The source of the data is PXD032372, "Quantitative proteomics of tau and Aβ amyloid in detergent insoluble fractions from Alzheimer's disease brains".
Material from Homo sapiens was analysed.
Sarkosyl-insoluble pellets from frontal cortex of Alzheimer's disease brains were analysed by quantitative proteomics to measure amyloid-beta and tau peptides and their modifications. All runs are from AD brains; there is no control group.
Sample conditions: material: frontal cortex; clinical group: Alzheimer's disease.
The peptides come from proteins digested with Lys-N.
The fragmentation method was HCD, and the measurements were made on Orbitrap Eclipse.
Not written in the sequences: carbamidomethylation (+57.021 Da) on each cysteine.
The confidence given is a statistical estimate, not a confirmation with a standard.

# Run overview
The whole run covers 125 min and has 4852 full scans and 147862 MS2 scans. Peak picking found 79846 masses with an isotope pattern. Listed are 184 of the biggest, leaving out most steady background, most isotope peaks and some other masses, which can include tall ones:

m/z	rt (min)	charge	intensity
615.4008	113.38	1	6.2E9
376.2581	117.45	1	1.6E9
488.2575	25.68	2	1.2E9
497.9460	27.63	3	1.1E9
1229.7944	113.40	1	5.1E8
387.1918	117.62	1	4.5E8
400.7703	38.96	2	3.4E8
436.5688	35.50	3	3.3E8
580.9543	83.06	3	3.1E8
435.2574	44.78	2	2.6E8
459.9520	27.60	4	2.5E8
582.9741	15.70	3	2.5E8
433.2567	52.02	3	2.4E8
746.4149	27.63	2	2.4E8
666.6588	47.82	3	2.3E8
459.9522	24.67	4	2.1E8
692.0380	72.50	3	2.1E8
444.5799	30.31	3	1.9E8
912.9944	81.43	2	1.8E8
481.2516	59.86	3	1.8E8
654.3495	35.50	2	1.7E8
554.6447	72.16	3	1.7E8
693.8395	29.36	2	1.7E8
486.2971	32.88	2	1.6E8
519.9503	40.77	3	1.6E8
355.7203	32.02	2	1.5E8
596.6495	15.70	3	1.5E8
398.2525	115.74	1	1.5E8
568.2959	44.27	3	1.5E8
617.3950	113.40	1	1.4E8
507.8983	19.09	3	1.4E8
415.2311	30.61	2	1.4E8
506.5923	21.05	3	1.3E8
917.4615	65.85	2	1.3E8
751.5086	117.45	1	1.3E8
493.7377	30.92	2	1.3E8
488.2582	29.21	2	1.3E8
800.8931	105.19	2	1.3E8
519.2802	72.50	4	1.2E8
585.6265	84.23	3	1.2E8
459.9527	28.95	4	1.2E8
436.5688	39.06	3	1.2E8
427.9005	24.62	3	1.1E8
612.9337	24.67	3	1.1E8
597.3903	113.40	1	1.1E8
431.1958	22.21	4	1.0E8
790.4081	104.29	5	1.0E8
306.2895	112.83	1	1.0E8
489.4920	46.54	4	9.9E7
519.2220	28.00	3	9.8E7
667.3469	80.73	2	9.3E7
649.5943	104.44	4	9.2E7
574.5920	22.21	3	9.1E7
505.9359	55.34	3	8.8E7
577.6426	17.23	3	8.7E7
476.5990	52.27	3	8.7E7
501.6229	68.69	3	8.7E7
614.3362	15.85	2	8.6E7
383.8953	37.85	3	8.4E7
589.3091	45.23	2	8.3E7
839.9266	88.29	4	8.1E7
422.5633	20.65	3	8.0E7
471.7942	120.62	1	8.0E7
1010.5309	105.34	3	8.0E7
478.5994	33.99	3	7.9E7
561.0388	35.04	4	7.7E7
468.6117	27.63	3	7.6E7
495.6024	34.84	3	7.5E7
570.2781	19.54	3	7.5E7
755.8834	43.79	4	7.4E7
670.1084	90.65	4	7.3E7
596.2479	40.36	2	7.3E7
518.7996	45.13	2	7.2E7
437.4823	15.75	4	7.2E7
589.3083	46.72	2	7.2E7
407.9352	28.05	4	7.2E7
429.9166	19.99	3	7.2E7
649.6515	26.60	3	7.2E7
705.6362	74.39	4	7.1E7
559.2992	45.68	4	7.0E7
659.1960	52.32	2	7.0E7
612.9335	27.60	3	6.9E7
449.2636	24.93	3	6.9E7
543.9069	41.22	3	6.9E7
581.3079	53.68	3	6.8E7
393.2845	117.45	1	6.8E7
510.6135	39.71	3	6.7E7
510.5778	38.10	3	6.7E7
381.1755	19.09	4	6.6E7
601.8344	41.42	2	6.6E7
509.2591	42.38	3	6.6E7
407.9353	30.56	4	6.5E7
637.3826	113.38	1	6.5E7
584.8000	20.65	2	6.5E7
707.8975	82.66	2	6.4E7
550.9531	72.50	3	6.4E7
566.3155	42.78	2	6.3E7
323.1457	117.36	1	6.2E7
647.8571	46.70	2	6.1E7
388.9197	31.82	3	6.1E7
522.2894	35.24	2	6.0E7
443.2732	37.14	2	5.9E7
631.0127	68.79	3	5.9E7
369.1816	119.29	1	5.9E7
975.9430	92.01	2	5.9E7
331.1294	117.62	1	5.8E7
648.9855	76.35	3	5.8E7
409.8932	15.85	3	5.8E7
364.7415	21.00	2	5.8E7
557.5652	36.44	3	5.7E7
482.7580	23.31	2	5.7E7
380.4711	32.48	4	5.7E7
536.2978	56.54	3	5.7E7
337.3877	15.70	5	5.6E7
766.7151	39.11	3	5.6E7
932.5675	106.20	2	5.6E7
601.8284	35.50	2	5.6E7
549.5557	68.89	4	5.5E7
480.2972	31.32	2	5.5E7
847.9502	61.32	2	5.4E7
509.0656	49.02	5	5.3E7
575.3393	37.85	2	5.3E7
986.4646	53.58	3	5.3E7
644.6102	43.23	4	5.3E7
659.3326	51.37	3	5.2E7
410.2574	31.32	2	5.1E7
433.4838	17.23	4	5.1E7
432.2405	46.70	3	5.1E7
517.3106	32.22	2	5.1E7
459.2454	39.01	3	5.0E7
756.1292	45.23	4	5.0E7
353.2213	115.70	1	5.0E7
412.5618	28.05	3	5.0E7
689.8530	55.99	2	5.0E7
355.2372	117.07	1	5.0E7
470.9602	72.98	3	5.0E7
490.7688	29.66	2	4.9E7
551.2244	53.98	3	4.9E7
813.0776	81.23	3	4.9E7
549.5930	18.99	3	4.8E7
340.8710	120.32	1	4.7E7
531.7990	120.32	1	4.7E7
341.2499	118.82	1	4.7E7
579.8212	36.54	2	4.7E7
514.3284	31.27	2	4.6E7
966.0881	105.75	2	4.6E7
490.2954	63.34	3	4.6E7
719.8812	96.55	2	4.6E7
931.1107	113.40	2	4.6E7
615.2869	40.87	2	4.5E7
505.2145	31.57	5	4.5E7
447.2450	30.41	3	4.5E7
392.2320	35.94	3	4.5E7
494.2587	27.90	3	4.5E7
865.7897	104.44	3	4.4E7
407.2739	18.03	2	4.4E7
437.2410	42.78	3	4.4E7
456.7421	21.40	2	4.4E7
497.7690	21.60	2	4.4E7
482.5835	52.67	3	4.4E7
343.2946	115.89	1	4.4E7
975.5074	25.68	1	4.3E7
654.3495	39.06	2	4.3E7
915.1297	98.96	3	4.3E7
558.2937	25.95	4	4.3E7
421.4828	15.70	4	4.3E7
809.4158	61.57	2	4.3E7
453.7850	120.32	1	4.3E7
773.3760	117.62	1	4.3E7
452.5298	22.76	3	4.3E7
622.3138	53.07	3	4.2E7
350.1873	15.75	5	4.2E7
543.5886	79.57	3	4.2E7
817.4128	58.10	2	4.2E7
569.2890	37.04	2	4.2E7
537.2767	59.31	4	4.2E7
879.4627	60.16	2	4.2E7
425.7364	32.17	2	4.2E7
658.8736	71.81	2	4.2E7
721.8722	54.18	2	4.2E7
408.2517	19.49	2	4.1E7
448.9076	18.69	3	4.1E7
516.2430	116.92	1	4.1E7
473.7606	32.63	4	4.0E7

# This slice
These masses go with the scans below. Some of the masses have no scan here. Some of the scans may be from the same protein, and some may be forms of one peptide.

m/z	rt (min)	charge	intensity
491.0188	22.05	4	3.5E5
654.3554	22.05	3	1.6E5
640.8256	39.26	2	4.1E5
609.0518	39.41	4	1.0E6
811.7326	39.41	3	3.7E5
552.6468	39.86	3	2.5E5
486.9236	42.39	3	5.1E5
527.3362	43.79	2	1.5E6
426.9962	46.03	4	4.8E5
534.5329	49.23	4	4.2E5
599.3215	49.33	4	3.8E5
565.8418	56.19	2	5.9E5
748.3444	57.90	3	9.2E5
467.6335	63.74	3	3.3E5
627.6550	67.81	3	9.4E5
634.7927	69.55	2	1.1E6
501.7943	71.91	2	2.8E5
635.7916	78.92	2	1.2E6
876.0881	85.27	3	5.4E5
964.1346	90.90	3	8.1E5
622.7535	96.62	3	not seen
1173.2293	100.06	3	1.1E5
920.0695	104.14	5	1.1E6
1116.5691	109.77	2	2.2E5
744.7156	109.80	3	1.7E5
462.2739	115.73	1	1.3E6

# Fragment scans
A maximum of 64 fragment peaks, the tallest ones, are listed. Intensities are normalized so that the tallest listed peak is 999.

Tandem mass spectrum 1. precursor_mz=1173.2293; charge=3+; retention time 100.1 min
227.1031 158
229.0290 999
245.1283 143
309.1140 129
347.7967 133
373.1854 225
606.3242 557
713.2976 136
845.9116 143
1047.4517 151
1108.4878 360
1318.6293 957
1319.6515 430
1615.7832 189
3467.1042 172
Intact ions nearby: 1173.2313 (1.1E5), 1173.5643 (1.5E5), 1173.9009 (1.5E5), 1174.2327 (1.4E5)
Peak identities: 606.32: y5, 1108.49: y11, 1318.63: y13, 845.91: y16²⁺, 1615.78: b16, 227.10: int. PE, 245.13: int. FP, 373.19: int. PFQ
Proposed peptide: KSTPVSQLGSADFPEAPDPFQPLGADSGDPFQSK - 60% / none of these - 40%

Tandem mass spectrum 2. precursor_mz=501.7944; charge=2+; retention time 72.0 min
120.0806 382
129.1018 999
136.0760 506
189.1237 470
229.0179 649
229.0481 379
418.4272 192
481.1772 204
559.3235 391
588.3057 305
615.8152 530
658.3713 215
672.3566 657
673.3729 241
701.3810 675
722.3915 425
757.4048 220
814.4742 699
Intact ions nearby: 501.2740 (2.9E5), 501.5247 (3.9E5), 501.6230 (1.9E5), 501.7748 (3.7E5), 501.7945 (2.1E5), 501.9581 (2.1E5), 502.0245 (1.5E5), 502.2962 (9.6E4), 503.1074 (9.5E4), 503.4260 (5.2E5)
Peak identities: 189.12: y2, 588.31: b6, 701.38: b7, 814.47: b8
Proposed peptide: KSGLSDIILG - 90%

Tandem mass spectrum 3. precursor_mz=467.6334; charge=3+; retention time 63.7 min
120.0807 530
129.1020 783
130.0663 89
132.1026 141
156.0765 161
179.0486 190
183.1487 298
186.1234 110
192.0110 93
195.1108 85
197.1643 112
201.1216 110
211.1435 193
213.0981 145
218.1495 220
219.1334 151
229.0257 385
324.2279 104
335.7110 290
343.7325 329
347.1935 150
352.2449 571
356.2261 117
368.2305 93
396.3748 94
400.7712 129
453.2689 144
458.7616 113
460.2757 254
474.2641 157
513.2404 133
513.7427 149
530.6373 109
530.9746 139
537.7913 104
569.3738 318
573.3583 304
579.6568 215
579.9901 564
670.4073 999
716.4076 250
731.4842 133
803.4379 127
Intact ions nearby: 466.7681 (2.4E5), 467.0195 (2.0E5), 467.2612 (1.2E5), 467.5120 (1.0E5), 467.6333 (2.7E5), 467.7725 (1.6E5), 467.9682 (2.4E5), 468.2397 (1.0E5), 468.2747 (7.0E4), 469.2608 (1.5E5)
Peak identities: 218.15: y2, 347.19: y3, 460.28: y4, 573.36: y5, 670.41: y6, 335.71: y6²⁺, 731.48: b6, 129.10: y1-H2O, 201.12: y2-NH3, 324.23: int. PLI, 453.27: int. PLIE, 120.08: Imm-F
Proposed peptide: KIKTLFPLIEAK - 90%

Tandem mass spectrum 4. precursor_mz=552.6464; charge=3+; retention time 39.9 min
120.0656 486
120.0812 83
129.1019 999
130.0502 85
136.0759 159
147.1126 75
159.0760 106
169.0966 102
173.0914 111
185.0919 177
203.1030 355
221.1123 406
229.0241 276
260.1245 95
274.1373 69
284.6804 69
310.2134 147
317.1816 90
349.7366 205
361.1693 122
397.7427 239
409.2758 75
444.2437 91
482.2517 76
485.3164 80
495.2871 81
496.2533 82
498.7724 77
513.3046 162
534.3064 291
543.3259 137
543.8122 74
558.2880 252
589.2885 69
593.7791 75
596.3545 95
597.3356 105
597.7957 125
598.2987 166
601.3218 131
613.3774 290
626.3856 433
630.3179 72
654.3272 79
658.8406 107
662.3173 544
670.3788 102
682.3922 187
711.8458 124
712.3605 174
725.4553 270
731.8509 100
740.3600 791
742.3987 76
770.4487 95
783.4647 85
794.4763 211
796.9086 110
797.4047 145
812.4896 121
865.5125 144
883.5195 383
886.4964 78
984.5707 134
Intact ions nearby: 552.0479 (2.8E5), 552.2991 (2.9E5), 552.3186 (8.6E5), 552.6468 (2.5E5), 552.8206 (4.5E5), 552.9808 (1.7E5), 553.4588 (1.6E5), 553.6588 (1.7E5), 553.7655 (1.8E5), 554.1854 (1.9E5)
Peak identities: 147.11: y1, 558.29: y5, 770.45: y7, 883.52: y8, 613.38: b6, 886.50: b8, 129.10: y1-H2O, 865.51: y8-H2O, 596.35: b6-NH3
Proposed peptide: KRAGVTCIVLPAENK - 60% / none of these - 40%
Probably mixed in: KSTPVIVSATT [z=2] - 120.07: y1, 221.11: y2, 317.18: b3, 513.30: b5, 626.39: b6, 725.46: b7, 812.49: b8, 984.57: b10

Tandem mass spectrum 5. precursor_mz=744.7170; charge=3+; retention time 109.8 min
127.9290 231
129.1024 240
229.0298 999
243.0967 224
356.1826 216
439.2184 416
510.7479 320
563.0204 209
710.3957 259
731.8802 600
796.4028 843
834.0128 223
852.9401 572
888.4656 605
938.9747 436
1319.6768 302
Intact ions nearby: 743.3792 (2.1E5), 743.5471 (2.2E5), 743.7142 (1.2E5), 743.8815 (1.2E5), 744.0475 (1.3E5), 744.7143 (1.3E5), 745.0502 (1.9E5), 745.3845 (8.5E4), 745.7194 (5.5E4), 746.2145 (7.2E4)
Peak identities: 510.75: y9²⁺, 731.88: y13²⁺, 796.40: y14²⁺, 852.94: y15²⁺, 888.47: y16²⁺, 938.97: y17²⁺, 243.10: b2, 356.18: b3, 439.22: b4-H2O
Proposed peptide: [+42.0106]-AELTALESLIEMGFPRGRAE - 90%

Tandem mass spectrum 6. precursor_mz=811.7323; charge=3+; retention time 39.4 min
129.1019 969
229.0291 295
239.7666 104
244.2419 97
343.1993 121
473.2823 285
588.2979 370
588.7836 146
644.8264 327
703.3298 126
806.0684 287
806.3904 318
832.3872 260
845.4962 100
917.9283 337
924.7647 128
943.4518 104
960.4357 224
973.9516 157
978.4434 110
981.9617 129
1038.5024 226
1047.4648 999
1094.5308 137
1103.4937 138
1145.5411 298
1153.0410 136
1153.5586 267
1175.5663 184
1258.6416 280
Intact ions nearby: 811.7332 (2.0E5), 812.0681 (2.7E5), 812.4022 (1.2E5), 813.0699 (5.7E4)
Peak identities: 473.28: y4, 703.33: y6, 832.39: y7, 960.44: y8, 1047.46: y9, 1175.57: y10, 588.30: y10²⁺, 644.83: y11²⁺, 917.93: y16²⁺, 981.96: y17²⁺, 1038.50: y18²⁺, 1153.04: y20²⁺, 1145.54: b10, 1258.64: b11, 1094.53: b19²⁺, 806.07: p-NH3³⁺, 343.20: int. TQI
Proposed peptide: KTQIQSQESDLKSQEDDLNRA - 99%

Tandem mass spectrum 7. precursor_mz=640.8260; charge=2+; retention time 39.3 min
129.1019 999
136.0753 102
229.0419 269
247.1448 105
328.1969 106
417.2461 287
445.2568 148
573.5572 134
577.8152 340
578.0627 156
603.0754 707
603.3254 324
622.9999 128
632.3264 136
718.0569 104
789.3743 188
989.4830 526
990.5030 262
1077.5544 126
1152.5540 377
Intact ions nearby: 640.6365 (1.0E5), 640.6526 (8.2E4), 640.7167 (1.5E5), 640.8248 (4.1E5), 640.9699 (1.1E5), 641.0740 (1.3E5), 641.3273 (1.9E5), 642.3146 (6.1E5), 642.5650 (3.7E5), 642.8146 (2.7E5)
Peak identities: 417.25: y3, 789.37: y6, 989.48: y8, 1152.55: y9, 603.33: b5-H2O, 632.33: p-NH3²⁺, 136.08: Imm-Y
Proposed peptide: KYSLEQDIRE - 90%

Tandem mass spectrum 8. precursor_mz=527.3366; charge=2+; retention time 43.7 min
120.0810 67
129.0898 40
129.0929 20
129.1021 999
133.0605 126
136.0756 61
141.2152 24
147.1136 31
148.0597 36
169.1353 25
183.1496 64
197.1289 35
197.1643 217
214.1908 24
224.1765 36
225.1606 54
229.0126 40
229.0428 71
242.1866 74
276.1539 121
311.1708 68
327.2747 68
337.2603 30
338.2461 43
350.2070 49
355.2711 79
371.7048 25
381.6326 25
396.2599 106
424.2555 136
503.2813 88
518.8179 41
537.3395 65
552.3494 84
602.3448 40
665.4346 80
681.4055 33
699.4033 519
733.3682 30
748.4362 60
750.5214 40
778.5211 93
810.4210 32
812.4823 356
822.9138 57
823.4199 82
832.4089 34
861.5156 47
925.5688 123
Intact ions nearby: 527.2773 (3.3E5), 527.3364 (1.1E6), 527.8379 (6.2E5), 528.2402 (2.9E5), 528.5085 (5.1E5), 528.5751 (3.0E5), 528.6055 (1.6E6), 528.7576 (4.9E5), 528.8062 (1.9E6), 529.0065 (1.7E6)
Peak identities: 148.06: y1, 276.15: y2, 503.28: y5, 602.34: y6, 699.40: y7, 350.21: y7²⁺, 812.48: y8, 925.57: y9, 242.19: b2, 355.27: b3, 665.43: b7, 778.52: b8, 681.41: y7-H2O, 224.18: b2-H2O, 225.16: b2-NH3, 337.26: b3-H2O, 338.25: b3-NH3, 214.19: a2, 327.27: a3, 750.52: a8, 518.82: p-NH3²⁺, 169.14: int. PV-CO, 197.13: int. PV, 311.17: int. PVGG, 424.26: int. PVGGI, 552.35: int. PVGGIK
Proposed peptide: KILPVGGIKE - 99%

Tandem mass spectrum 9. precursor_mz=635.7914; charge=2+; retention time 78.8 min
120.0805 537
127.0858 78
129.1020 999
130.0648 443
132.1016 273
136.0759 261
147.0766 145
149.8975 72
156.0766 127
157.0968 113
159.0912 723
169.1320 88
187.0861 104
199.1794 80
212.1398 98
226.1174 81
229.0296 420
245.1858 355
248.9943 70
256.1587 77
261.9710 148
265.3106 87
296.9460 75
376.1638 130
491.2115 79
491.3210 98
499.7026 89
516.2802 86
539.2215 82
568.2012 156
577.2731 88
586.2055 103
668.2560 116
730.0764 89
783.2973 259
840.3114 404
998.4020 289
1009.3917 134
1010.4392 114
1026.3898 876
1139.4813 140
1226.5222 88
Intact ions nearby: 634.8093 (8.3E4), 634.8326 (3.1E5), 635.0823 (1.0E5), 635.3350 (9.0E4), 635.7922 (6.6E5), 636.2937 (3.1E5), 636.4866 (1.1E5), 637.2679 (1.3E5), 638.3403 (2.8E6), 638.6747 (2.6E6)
Peak identities: 132.10: y1, 245.19: y2, 376.16: b3, 539.22: b4, 783.30: b6, 840.31: b7, 1026.39: b8, 1139.48: b9, 998.40: a8, 136.08: Imm-Y, 159.09: Imm-W
Proposed peptide: KSCYEDGWLI - 99%

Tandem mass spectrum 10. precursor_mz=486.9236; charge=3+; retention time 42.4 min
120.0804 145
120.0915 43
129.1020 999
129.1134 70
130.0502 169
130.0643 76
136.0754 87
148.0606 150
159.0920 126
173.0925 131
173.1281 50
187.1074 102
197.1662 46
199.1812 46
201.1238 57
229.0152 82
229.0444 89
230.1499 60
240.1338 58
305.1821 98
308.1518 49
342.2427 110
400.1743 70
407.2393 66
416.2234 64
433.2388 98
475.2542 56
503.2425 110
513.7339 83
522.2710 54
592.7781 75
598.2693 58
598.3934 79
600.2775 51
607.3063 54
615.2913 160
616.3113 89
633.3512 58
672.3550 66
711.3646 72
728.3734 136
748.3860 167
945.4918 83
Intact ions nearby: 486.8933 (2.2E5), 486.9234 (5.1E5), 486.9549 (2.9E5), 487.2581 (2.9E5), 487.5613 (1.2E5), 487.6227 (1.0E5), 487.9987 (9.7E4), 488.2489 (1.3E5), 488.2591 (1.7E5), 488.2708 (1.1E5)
Peak identities: 187.11: y2, 615.29: b5, 308.15: b5²⁺, 728.37: b6, 522.27: b9²⁺, 672.36: b12²⁺, 598.27: b5-NH3, 120.08: Imm-F
Proposed peptide: KSFDHLISDTKAP - 90%

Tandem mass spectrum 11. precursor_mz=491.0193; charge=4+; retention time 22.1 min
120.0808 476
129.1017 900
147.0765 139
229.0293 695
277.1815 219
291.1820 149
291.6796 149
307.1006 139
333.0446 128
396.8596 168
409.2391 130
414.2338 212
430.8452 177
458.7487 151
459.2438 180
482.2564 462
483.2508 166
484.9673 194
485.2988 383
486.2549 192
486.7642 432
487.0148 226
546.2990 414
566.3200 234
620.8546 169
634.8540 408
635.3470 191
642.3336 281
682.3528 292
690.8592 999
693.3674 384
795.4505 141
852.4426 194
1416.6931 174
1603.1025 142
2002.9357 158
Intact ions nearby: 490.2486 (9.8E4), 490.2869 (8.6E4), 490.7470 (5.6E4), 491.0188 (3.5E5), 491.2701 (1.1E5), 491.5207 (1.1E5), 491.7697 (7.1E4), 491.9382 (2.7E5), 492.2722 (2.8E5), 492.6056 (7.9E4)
Peak identities: 546.30: y5, 693.37: y6, 642.33: y11²⁺, 690.86: y12²⁺, 291.18: b5²⁺, 566.32: b10²⁺, 634.85: b11²⁺, 682.35: y12-NH3²⁺, 486.76: p-NH3⁴⁺, 120.08: Imm-F, 487.01: p-NH3⁴⁺+i
Proposed peptide: KRQPAPPREAHFVRTNG - 90%

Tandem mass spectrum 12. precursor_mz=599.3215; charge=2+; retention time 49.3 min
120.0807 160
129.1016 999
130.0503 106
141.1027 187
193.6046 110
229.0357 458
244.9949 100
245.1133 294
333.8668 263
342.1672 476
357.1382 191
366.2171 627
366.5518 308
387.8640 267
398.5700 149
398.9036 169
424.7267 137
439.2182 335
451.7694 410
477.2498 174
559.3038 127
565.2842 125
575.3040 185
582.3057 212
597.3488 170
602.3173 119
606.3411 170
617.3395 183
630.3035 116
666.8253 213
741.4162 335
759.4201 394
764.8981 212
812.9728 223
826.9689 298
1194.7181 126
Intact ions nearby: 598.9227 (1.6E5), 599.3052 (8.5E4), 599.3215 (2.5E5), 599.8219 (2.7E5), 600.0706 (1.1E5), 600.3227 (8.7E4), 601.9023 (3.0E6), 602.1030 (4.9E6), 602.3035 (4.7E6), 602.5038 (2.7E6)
Peak identities: 245.11: y2, 342.17: y3, 439.22: y4, 559.30: b5, 759.42: b7, 130.05: y1-H2O, 741.42: b7-H2O
Proposed peptide: KSETILSPPPE - 90%

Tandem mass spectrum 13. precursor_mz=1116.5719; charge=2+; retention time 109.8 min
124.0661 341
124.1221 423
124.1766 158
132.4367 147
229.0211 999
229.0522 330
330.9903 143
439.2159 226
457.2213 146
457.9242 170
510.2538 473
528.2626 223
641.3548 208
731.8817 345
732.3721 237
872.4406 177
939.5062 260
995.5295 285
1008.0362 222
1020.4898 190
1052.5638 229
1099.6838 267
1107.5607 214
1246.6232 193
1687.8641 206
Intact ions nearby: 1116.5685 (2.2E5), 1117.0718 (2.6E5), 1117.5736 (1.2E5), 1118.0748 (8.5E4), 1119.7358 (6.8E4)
Peak identities: 1020.49: y9, 731.88: y13²⁺, 995.53: y18²⁺, 457.22: b4, 528.26: b5, 641.35: b6, 872.44: y8-NH3, 1687.86: y15-NH3, 439.22: b4-H2O, 510.25: b5-H2O, 1107.56: p-H2O²⁺
Proposed peptide: [+42.0106]-AELTALESLIEMGFPRGRAE - 90%

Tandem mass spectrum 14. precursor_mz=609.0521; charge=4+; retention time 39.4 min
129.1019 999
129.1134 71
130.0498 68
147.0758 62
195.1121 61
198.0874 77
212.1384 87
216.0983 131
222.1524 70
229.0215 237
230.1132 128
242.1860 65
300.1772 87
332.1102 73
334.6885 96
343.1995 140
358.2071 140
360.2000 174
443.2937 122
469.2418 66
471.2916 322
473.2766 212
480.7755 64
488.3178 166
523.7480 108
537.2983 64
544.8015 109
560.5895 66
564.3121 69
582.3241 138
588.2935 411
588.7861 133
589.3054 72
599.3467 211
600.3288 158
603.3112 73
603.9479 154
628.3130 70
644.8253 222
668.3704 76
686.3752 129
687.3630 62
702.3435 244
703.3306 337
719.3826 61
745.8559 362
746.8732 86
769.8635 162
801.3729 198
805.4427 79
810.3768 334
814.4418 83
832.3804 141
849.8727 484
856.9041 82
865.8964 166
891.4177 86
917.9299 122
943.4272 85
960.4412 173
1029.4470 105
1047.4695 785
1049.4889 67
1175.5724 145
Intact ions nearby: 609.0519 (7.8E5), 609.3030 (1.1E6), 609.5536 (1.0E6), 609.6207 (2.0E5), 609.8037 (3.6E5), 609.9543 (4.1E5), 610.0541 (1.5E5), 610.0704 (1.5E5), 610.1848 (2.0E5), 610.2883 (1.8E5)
The same neutral mass as scan 6, at another charge and at about the same time. Recurring here: that scan's y6, y7, y8, y9, y10, y10²⁺, y11²⁺ and y16²⁺.
Peak identities: 360.20: y3, 473.28: y4, 703.33: y6, 832.38: y7, 960.44: y8, 1047.47: y9, 1175.57: y10, 588.29: y10²⁺, 644.83: y11²⁺, 702.34: y12²⁺, 745.86: y13²⁺, 810.38: y14²⁺, 917.93: y16²⁺, 358.21: b3, 471.29: b4, 599.35: b5, 300.18: b5²⁺, 686.38: b6, 814.44: b7, 943.43: y8-NH3, 1029.45: y9-H2O, 801.37: y14-H2O²⁺, 865.90: y15-NH3²⁺, 212.14: b2-H2O, 582.32: b5-NH3, 668.37: b6-H2O, 334.69: b6-H2O²⁺, 443.29: a4, 198.09: int. QS-H2O, 216.10: int. QS, 230.11: int. TQ, 242.19: int. LK, 332.11: int. ESD, 343.20: int. TQI, 129.11: Imm-R
Proposed peptide: KTQIQSQESDLKSQEDDLNRA - 99%

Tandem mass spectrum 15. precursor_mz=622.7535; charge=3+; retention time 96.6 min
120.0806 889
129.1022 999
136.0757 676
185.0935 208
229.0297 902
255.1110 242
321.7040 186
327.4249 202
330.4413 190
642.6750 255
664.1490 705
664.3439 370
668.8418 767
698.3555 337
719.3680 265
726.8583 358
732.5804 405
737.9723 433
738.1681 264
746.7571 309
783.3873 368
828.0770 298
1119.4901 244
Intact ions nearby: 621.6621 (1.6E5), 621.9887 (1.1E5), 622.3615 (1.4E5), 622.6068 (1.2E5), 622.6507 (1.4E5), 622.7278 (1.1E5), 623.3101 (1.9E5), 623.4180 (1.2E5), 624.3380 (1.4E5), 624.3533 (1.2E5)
Peak identities: none
Proposed peptide: no peptide assigned

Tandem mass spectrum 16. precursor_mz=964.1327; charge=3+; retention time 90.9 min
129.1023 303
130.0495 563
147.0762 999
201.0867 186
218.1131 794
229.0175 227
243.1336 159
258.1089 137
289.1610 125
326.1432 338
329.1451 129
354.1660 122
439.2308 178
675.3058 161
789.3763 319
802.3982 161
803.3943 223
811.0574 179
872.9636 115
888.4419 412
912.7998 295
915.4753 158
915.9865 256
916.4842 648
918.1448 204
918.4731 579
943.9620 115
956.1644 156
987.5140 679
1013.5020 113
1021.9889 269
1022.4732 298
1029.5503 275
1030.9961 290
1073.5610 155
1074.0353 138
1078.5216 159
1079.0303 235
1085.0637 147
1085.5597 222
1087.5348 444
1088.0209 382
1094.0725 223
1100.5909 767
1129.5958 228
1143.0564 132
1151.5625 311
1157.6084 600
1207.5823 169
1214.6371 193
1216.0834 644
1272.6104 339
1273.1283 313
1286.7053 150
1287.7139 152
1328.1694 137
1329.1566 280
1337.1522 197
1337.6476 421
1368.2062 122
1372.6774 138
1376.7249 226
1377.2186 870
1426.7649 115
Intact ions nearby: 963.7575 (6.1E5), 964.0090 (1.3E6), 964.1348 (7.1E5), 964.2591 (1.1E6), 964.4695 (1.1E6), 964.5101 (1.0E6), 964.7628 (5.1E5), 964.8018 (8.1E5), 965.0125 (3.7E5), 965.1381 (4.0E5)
Peak identities: 147.08: y1, 218.11: y2, 802.40: b7, 915.48: b8, 1272.61: b11, 943.96: b16²⁺, 1031.00: b18²⁺, 1087.53: b19²⁺, 1151.56: b20²⁺, 1216.08: b21²⁺, 1337.15: b23²⁺, 1372.68: b24²⁺, 130.05: y1-NH3, 201.09: y2-NH3, 329.15: y3-H2O, 1021.99: b18-H2O²⁺, 1022.47: b18-NH3²⁺, 1078.52: b19-H2O²⁺, 1079.03: b19-NH3²⁺, 1143.06: b20-NH3²⁺, 1207.58: b21-NH3²⁺, 1337.65: b23²⁺+i
Proposed peptide: KTSEVQELQNDLDRETSSLQELEAQ - 90%

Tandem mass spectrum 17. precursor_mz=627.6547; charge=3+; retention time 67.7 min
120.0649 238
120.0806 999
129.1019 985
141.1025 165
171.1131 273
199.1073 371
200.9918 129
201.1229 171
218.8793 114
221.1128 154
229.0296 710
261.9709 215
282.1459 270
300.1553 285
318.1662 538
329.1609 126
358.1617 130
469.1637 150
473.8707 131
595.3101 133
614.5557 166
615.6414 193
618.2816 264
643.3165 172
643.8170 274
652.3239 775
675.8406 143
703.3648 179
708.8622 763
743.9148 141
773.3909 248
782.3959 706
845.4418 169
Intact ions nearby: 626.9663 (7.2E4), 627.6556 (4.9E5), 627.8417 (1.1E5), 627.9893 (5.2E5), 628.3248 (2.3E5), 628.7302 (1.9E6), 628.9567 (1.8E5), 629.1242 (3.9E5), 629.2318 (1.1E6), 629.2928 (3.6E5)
Peak identities: 120.06: y1, 221.11: y2, 318.17: y3, 129.10: b2²⁺, 845.44: b7, 652.32: b11²⁺, 708.86: b12²⁺, 782.40: b13²⁺, 300.16: y3-H2O, 643.32: b11-H2O²⁺, 773.39: b13-H2O²⁺, 171.11: int. PT-CO, 199.11: int. PT, 358.16: int. LED, 120.08: Imm-F
Proposed peptide: KKDEKTDTLEDLFPTT - 90%

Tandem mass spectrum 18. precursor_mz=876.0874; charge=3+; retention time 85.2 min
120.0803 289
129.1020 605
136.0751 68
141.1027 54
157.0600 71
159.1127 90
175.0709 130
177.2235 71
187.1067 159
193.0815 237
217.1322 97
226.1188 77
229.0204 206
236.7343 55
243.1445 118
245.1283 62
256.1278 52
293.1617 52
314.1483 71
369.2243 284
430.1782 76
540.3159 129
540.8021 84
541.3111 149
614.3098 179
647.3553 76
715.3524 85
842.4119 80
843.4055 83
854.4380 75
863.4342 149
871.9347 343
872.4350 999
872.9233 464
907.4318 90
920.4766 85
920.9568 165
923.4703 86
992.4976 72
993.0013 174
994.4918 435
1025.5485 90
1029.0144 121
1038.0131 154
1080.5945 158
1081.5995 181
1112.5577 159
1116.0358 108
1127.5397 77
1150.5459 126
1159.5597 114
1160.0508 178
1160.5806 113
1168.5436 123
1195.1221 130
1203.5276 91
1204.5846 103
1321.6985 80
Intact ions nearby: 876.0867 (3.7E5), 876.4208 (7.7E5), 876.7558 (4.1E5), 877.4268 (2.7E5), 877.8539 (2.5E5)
Peak identities: 193.08: y2, 243.14: b2, 540.32: b5, 1080.59: b10, 540.80: b10²⁺, 871.93: b16²⁺, 920.48: b17²⁺, 175.07: y2-H2O, 226.12: b2-NH3, 863.43: b16-NH3²⁺, 1029.01: b19-NH3²⁺, 1116.04: b21-NH3²⁺, 1159.56: b22-NH3²⁺, 120.08: Imm-F, 1081.60: b10+i
Proposed peptide: KNPSLPSKLDPFESSDPFSSSSVSS - 90%

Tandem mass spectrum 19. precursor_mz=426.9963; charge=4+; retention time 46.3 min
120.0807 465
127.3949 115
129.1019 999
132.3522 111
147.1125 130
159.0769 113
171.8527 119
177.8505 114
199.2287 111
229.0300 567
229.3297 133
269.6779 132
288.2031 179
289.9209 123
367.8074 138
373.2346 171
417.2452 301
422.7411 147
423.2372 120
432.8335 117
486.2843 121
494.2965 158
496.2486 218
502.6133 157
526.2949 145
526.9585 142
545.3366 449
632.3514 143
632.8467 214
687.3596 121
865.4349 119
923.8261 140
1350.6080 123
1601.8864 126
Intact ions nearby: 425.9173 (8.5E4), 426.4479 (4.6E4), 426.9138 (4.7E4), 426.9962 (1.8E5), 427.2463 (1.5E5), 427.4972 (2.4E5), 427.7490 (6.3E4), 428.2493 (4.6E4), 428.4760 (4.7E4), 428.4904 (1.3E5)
Peak identities: 288.20: y2, 417.25: y3, 545.34: y4, 373.23: y6²⁺, 494.30: y8²⁺, 632.35: y10²⁺, 502.61: y13³⁺, 526.29: y14³⁺, 120.08: b3-H2O²⁺, 422.74: p-NH3⁴⁺
Proposed peptide: KAGGKEFLETVKELR - 99%

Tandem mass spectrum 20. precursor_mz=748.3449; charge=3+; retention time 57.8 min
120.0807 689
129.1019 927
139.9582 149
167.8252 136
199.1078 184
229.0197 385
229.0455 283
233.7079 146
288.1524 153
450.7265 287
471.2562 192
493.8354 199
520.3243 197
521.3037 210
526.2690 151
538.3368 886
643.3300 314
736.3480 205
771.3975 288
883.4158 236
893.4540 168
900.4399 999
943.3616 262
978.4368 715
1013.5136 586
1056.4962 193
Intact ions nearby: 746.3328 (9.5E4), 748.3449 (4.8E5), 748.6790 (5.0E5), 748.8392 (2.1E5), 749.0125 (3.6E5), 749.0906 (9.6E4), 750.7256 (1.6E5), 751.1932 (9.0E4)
Peak identities: 288.15: y3, 471.26: b4, 643.33: b6, 771.40: b7, 900.44: b8, 450.73: b8²⁺, 1013.51: b9, 978.44: b17²⁺, 883.42: b8-NH3, 199.11: int. PT, 120.08: Imm-F
Proposed peptide: KDQVTAQEIFQDNHEDGPTA - 90%

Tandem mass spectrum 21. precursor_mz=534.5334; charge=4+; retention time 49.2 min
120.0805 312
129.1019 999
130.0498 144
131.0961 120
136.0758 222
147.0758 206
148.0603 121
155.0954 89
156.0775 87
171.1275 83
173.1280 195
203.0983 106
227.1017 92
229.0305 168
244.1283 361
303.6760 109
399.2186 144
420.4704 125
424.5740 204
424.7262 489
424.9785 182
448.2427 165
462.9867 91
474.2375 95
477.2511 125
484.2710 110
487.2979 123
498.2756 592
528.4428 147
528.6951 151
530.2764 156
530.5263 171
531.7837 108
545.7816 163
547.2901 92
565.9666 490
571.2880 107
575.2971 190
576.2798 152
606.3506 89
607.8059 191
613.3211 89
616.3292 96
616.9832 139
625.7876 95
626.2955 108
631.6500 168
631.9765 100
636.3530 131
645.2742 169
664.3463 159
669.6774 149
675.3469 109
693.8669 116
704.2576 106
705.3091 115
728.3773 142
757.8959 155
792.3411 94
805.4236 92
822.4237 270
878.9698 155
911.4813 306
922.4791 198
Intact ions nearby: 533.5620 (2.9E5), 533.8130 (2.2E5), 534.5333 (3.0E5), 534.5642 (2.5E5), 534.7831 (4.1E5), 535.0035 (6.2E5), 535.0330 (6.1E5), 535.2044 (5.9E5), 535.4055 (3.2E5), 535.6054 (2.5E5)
Peak identities: 147.08: y1, 487.30: y4, 616.33: y5, 636.35: y10²⁺, 424.57: y10³⁺, 693.87: y11²⁺, 757.90: y12²⁺, 822.42: y13²⁺, 878.97: y14²⁺, 922.48: y15²⁺, 669.68: y16³⁺, 130.05: y1-NH3, 530.28: p-NH3⁴⁺, 136.08: Imm-Y, 530.53: p-NH3⁴⁺+i
Proposed peptide: KYSLEQDIREKEEAIRQ - 99%

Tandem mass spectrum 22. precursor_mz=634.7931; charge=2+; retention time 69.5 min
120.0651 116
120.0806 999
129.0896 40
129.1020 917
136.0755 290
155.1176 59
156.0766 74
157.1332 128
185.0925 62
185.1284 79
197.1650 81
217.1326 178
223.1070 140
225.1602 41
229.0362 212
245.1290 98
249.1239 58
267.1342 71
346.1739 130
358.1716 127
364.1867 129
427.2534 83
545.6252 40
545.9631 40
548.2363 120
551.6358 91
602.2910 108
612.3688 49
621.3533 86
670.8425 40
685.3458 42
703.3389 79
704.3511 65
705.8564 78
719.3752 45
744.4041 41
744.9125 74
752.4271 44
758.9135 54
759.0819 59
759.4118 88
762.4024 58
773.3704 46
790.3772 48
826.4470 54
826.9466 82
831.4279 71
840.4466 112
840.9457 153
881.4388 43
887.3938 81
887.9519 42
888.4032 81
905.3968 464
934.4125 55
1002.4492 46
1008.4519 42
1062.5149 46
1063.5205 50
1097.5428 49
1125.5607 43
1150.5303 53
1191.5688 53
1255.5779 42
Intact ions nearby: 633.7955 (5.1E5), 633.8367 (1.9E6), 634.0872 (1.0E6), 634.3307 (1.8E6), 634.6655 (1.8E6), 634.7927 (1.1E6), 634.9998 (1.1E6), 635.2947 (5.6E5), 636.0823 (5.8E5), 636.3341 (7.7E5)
Peak identities: 120.07: y1, 267.13: y2, 364.19: y3, 358.17: b3, 602.29: b5, 703.34: b6, 790.38: b7, 905.40: b8, 1002.45: b9, 249.12: y2-H2O, 346.17: y3-H2O, 548.24: y5-H2O, 887.39: b8-H2O, 120.08: Imm-F, 888.40: b8-H2O+i
Proposed peptide: KNDPFTSDPFT - 99%

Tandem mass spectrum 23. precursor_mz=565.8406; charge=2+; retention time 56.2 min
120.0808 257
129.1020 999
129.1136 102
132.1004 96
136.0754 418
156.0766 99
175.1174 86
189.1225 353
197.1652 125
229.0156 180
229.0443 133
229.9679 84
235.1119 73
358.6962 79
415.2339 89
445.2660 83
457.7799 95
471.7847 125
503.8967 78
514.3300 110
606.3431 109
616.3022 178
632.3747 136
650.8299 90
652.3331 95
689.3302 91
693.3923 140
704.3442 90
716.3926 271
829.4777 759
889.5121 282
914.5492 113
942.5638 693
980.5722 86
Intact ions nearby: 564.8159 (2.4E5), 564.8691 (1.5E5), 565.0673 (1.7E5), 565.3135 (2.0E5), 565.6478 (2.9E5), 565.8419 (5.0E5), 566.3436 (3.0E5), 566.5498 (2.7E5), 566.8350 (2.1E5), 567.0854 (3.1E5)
Relative to scan 2, the neutral mass is about 128.09 Da heavier. Recurring here: that scan's y2. Moved by the same mass: that scan's b6 to 716.39 (b7 here), b7 to 829.48 (b8 here), b8 to 942.56 (b9 here).
Peak identities: 189.12: y2, 514.33: b5, 716.39: b7, 358.70: b7²⁺, 829.48: b8, 942.56: b9, 471.78: b9²⁺
Proposed peptide: KKSGLSDIILG - 90%

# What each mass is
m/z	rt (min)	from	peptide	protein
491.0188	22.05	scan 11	KRQPAPPREAHFVRTNG	RPL21
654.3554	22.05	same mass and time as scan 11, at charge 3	KRQPAPPREAHFVRTNG	RPL21
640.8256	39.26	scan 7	KYSLEQDIRE	EPS15L1
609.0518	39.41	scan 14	KTQIQSQESDLKSQEDDLNRA	EPS15L1
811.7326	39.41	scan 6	KTQIQSQESDLKSQEDDLNRA	EPS15L1
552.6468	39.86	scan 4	KRAGVTCIVLPAENK (uncertain)	LONP1, if the peptide is right
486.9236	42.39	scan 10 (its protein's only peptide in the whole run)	KSFDHLISDTKAP	NF1 (rests on one peptide)
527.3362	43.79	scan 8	KILPVGGIKE	LONP1
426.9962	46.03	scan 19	KAGGKEFLETVKELR	MACROH2A2
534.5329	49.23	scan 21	KYSLEQDIREKEEAIRQ	EPS15L1
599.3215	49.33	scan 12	KSETILSPPPE	MACROH2A2
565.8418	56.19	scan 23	KKSGLSDIILG	EPS15L1
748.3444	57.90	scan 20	KDQVTAQEIFQDNHEDGPTA	XRCC5
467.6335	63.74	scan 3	KIKTLFPLIEAK	XRCC5
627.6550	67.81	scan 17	KKDEKTDTLEDLFPTT	XRCC5
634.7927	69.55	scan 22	KNDPFTSDPFT	EPS15L1
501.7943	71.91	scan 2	KSGLSDIILG	EPS15L1
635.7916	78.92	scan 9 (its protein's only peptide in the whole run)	KSCYEDGWLI	GCSH (rests on one peptide)
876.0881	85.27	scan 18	KNPSLPSKLDPFESSDPFSSSSVSS	EPS15L1
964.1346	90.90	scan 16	KTSEVQELQNDLDRETSSLQELEAQ	EPS15L1
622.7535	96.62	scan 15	no label	-
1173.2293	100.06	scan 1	KSTPVSQLGSADFPEAPDPFQPLGADSGDPFQSK (uncertain)	EPS15L1, if the peptide is right
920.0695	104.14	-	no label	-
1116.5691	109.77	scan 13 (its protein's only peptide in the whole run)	[+42.0106]-AELTALESLIEMGFPRGRAE	UBXN1 (rests on one peptide)
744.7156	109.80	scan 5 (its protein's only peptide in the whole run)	[+42.0106]-AELTALESLIEMGFPRGRAE	UBXN1 (rests on one peptide)
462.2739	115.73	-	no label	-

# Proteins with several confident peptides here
- Scans 2, 6, 7, 14, 16, 18, 21, 22 and 23: 8 peptides of Epidermal growth factor receptor substrate 15-like 1 (EPS15L1, Q9UBC2). These scans cover residues 44-54, 400-441, 481-501 and 683-718 of its 864 residues. Scan 1 may belong here too.
- Scans 3, 17 and 20: 3 peptides of X-ray repair cross-complementing protein 5 (XRCC5, P13010). These scans cover residues 465-480, 532-543 and 545-564 of its 732 residues.
- Scans 12 and 19: 2 peptides of Core histone macro-H2A.2 (MACROH2A2, Q9P0M6). These scans cover residues 123-133 and 235-249 of its 372 residues.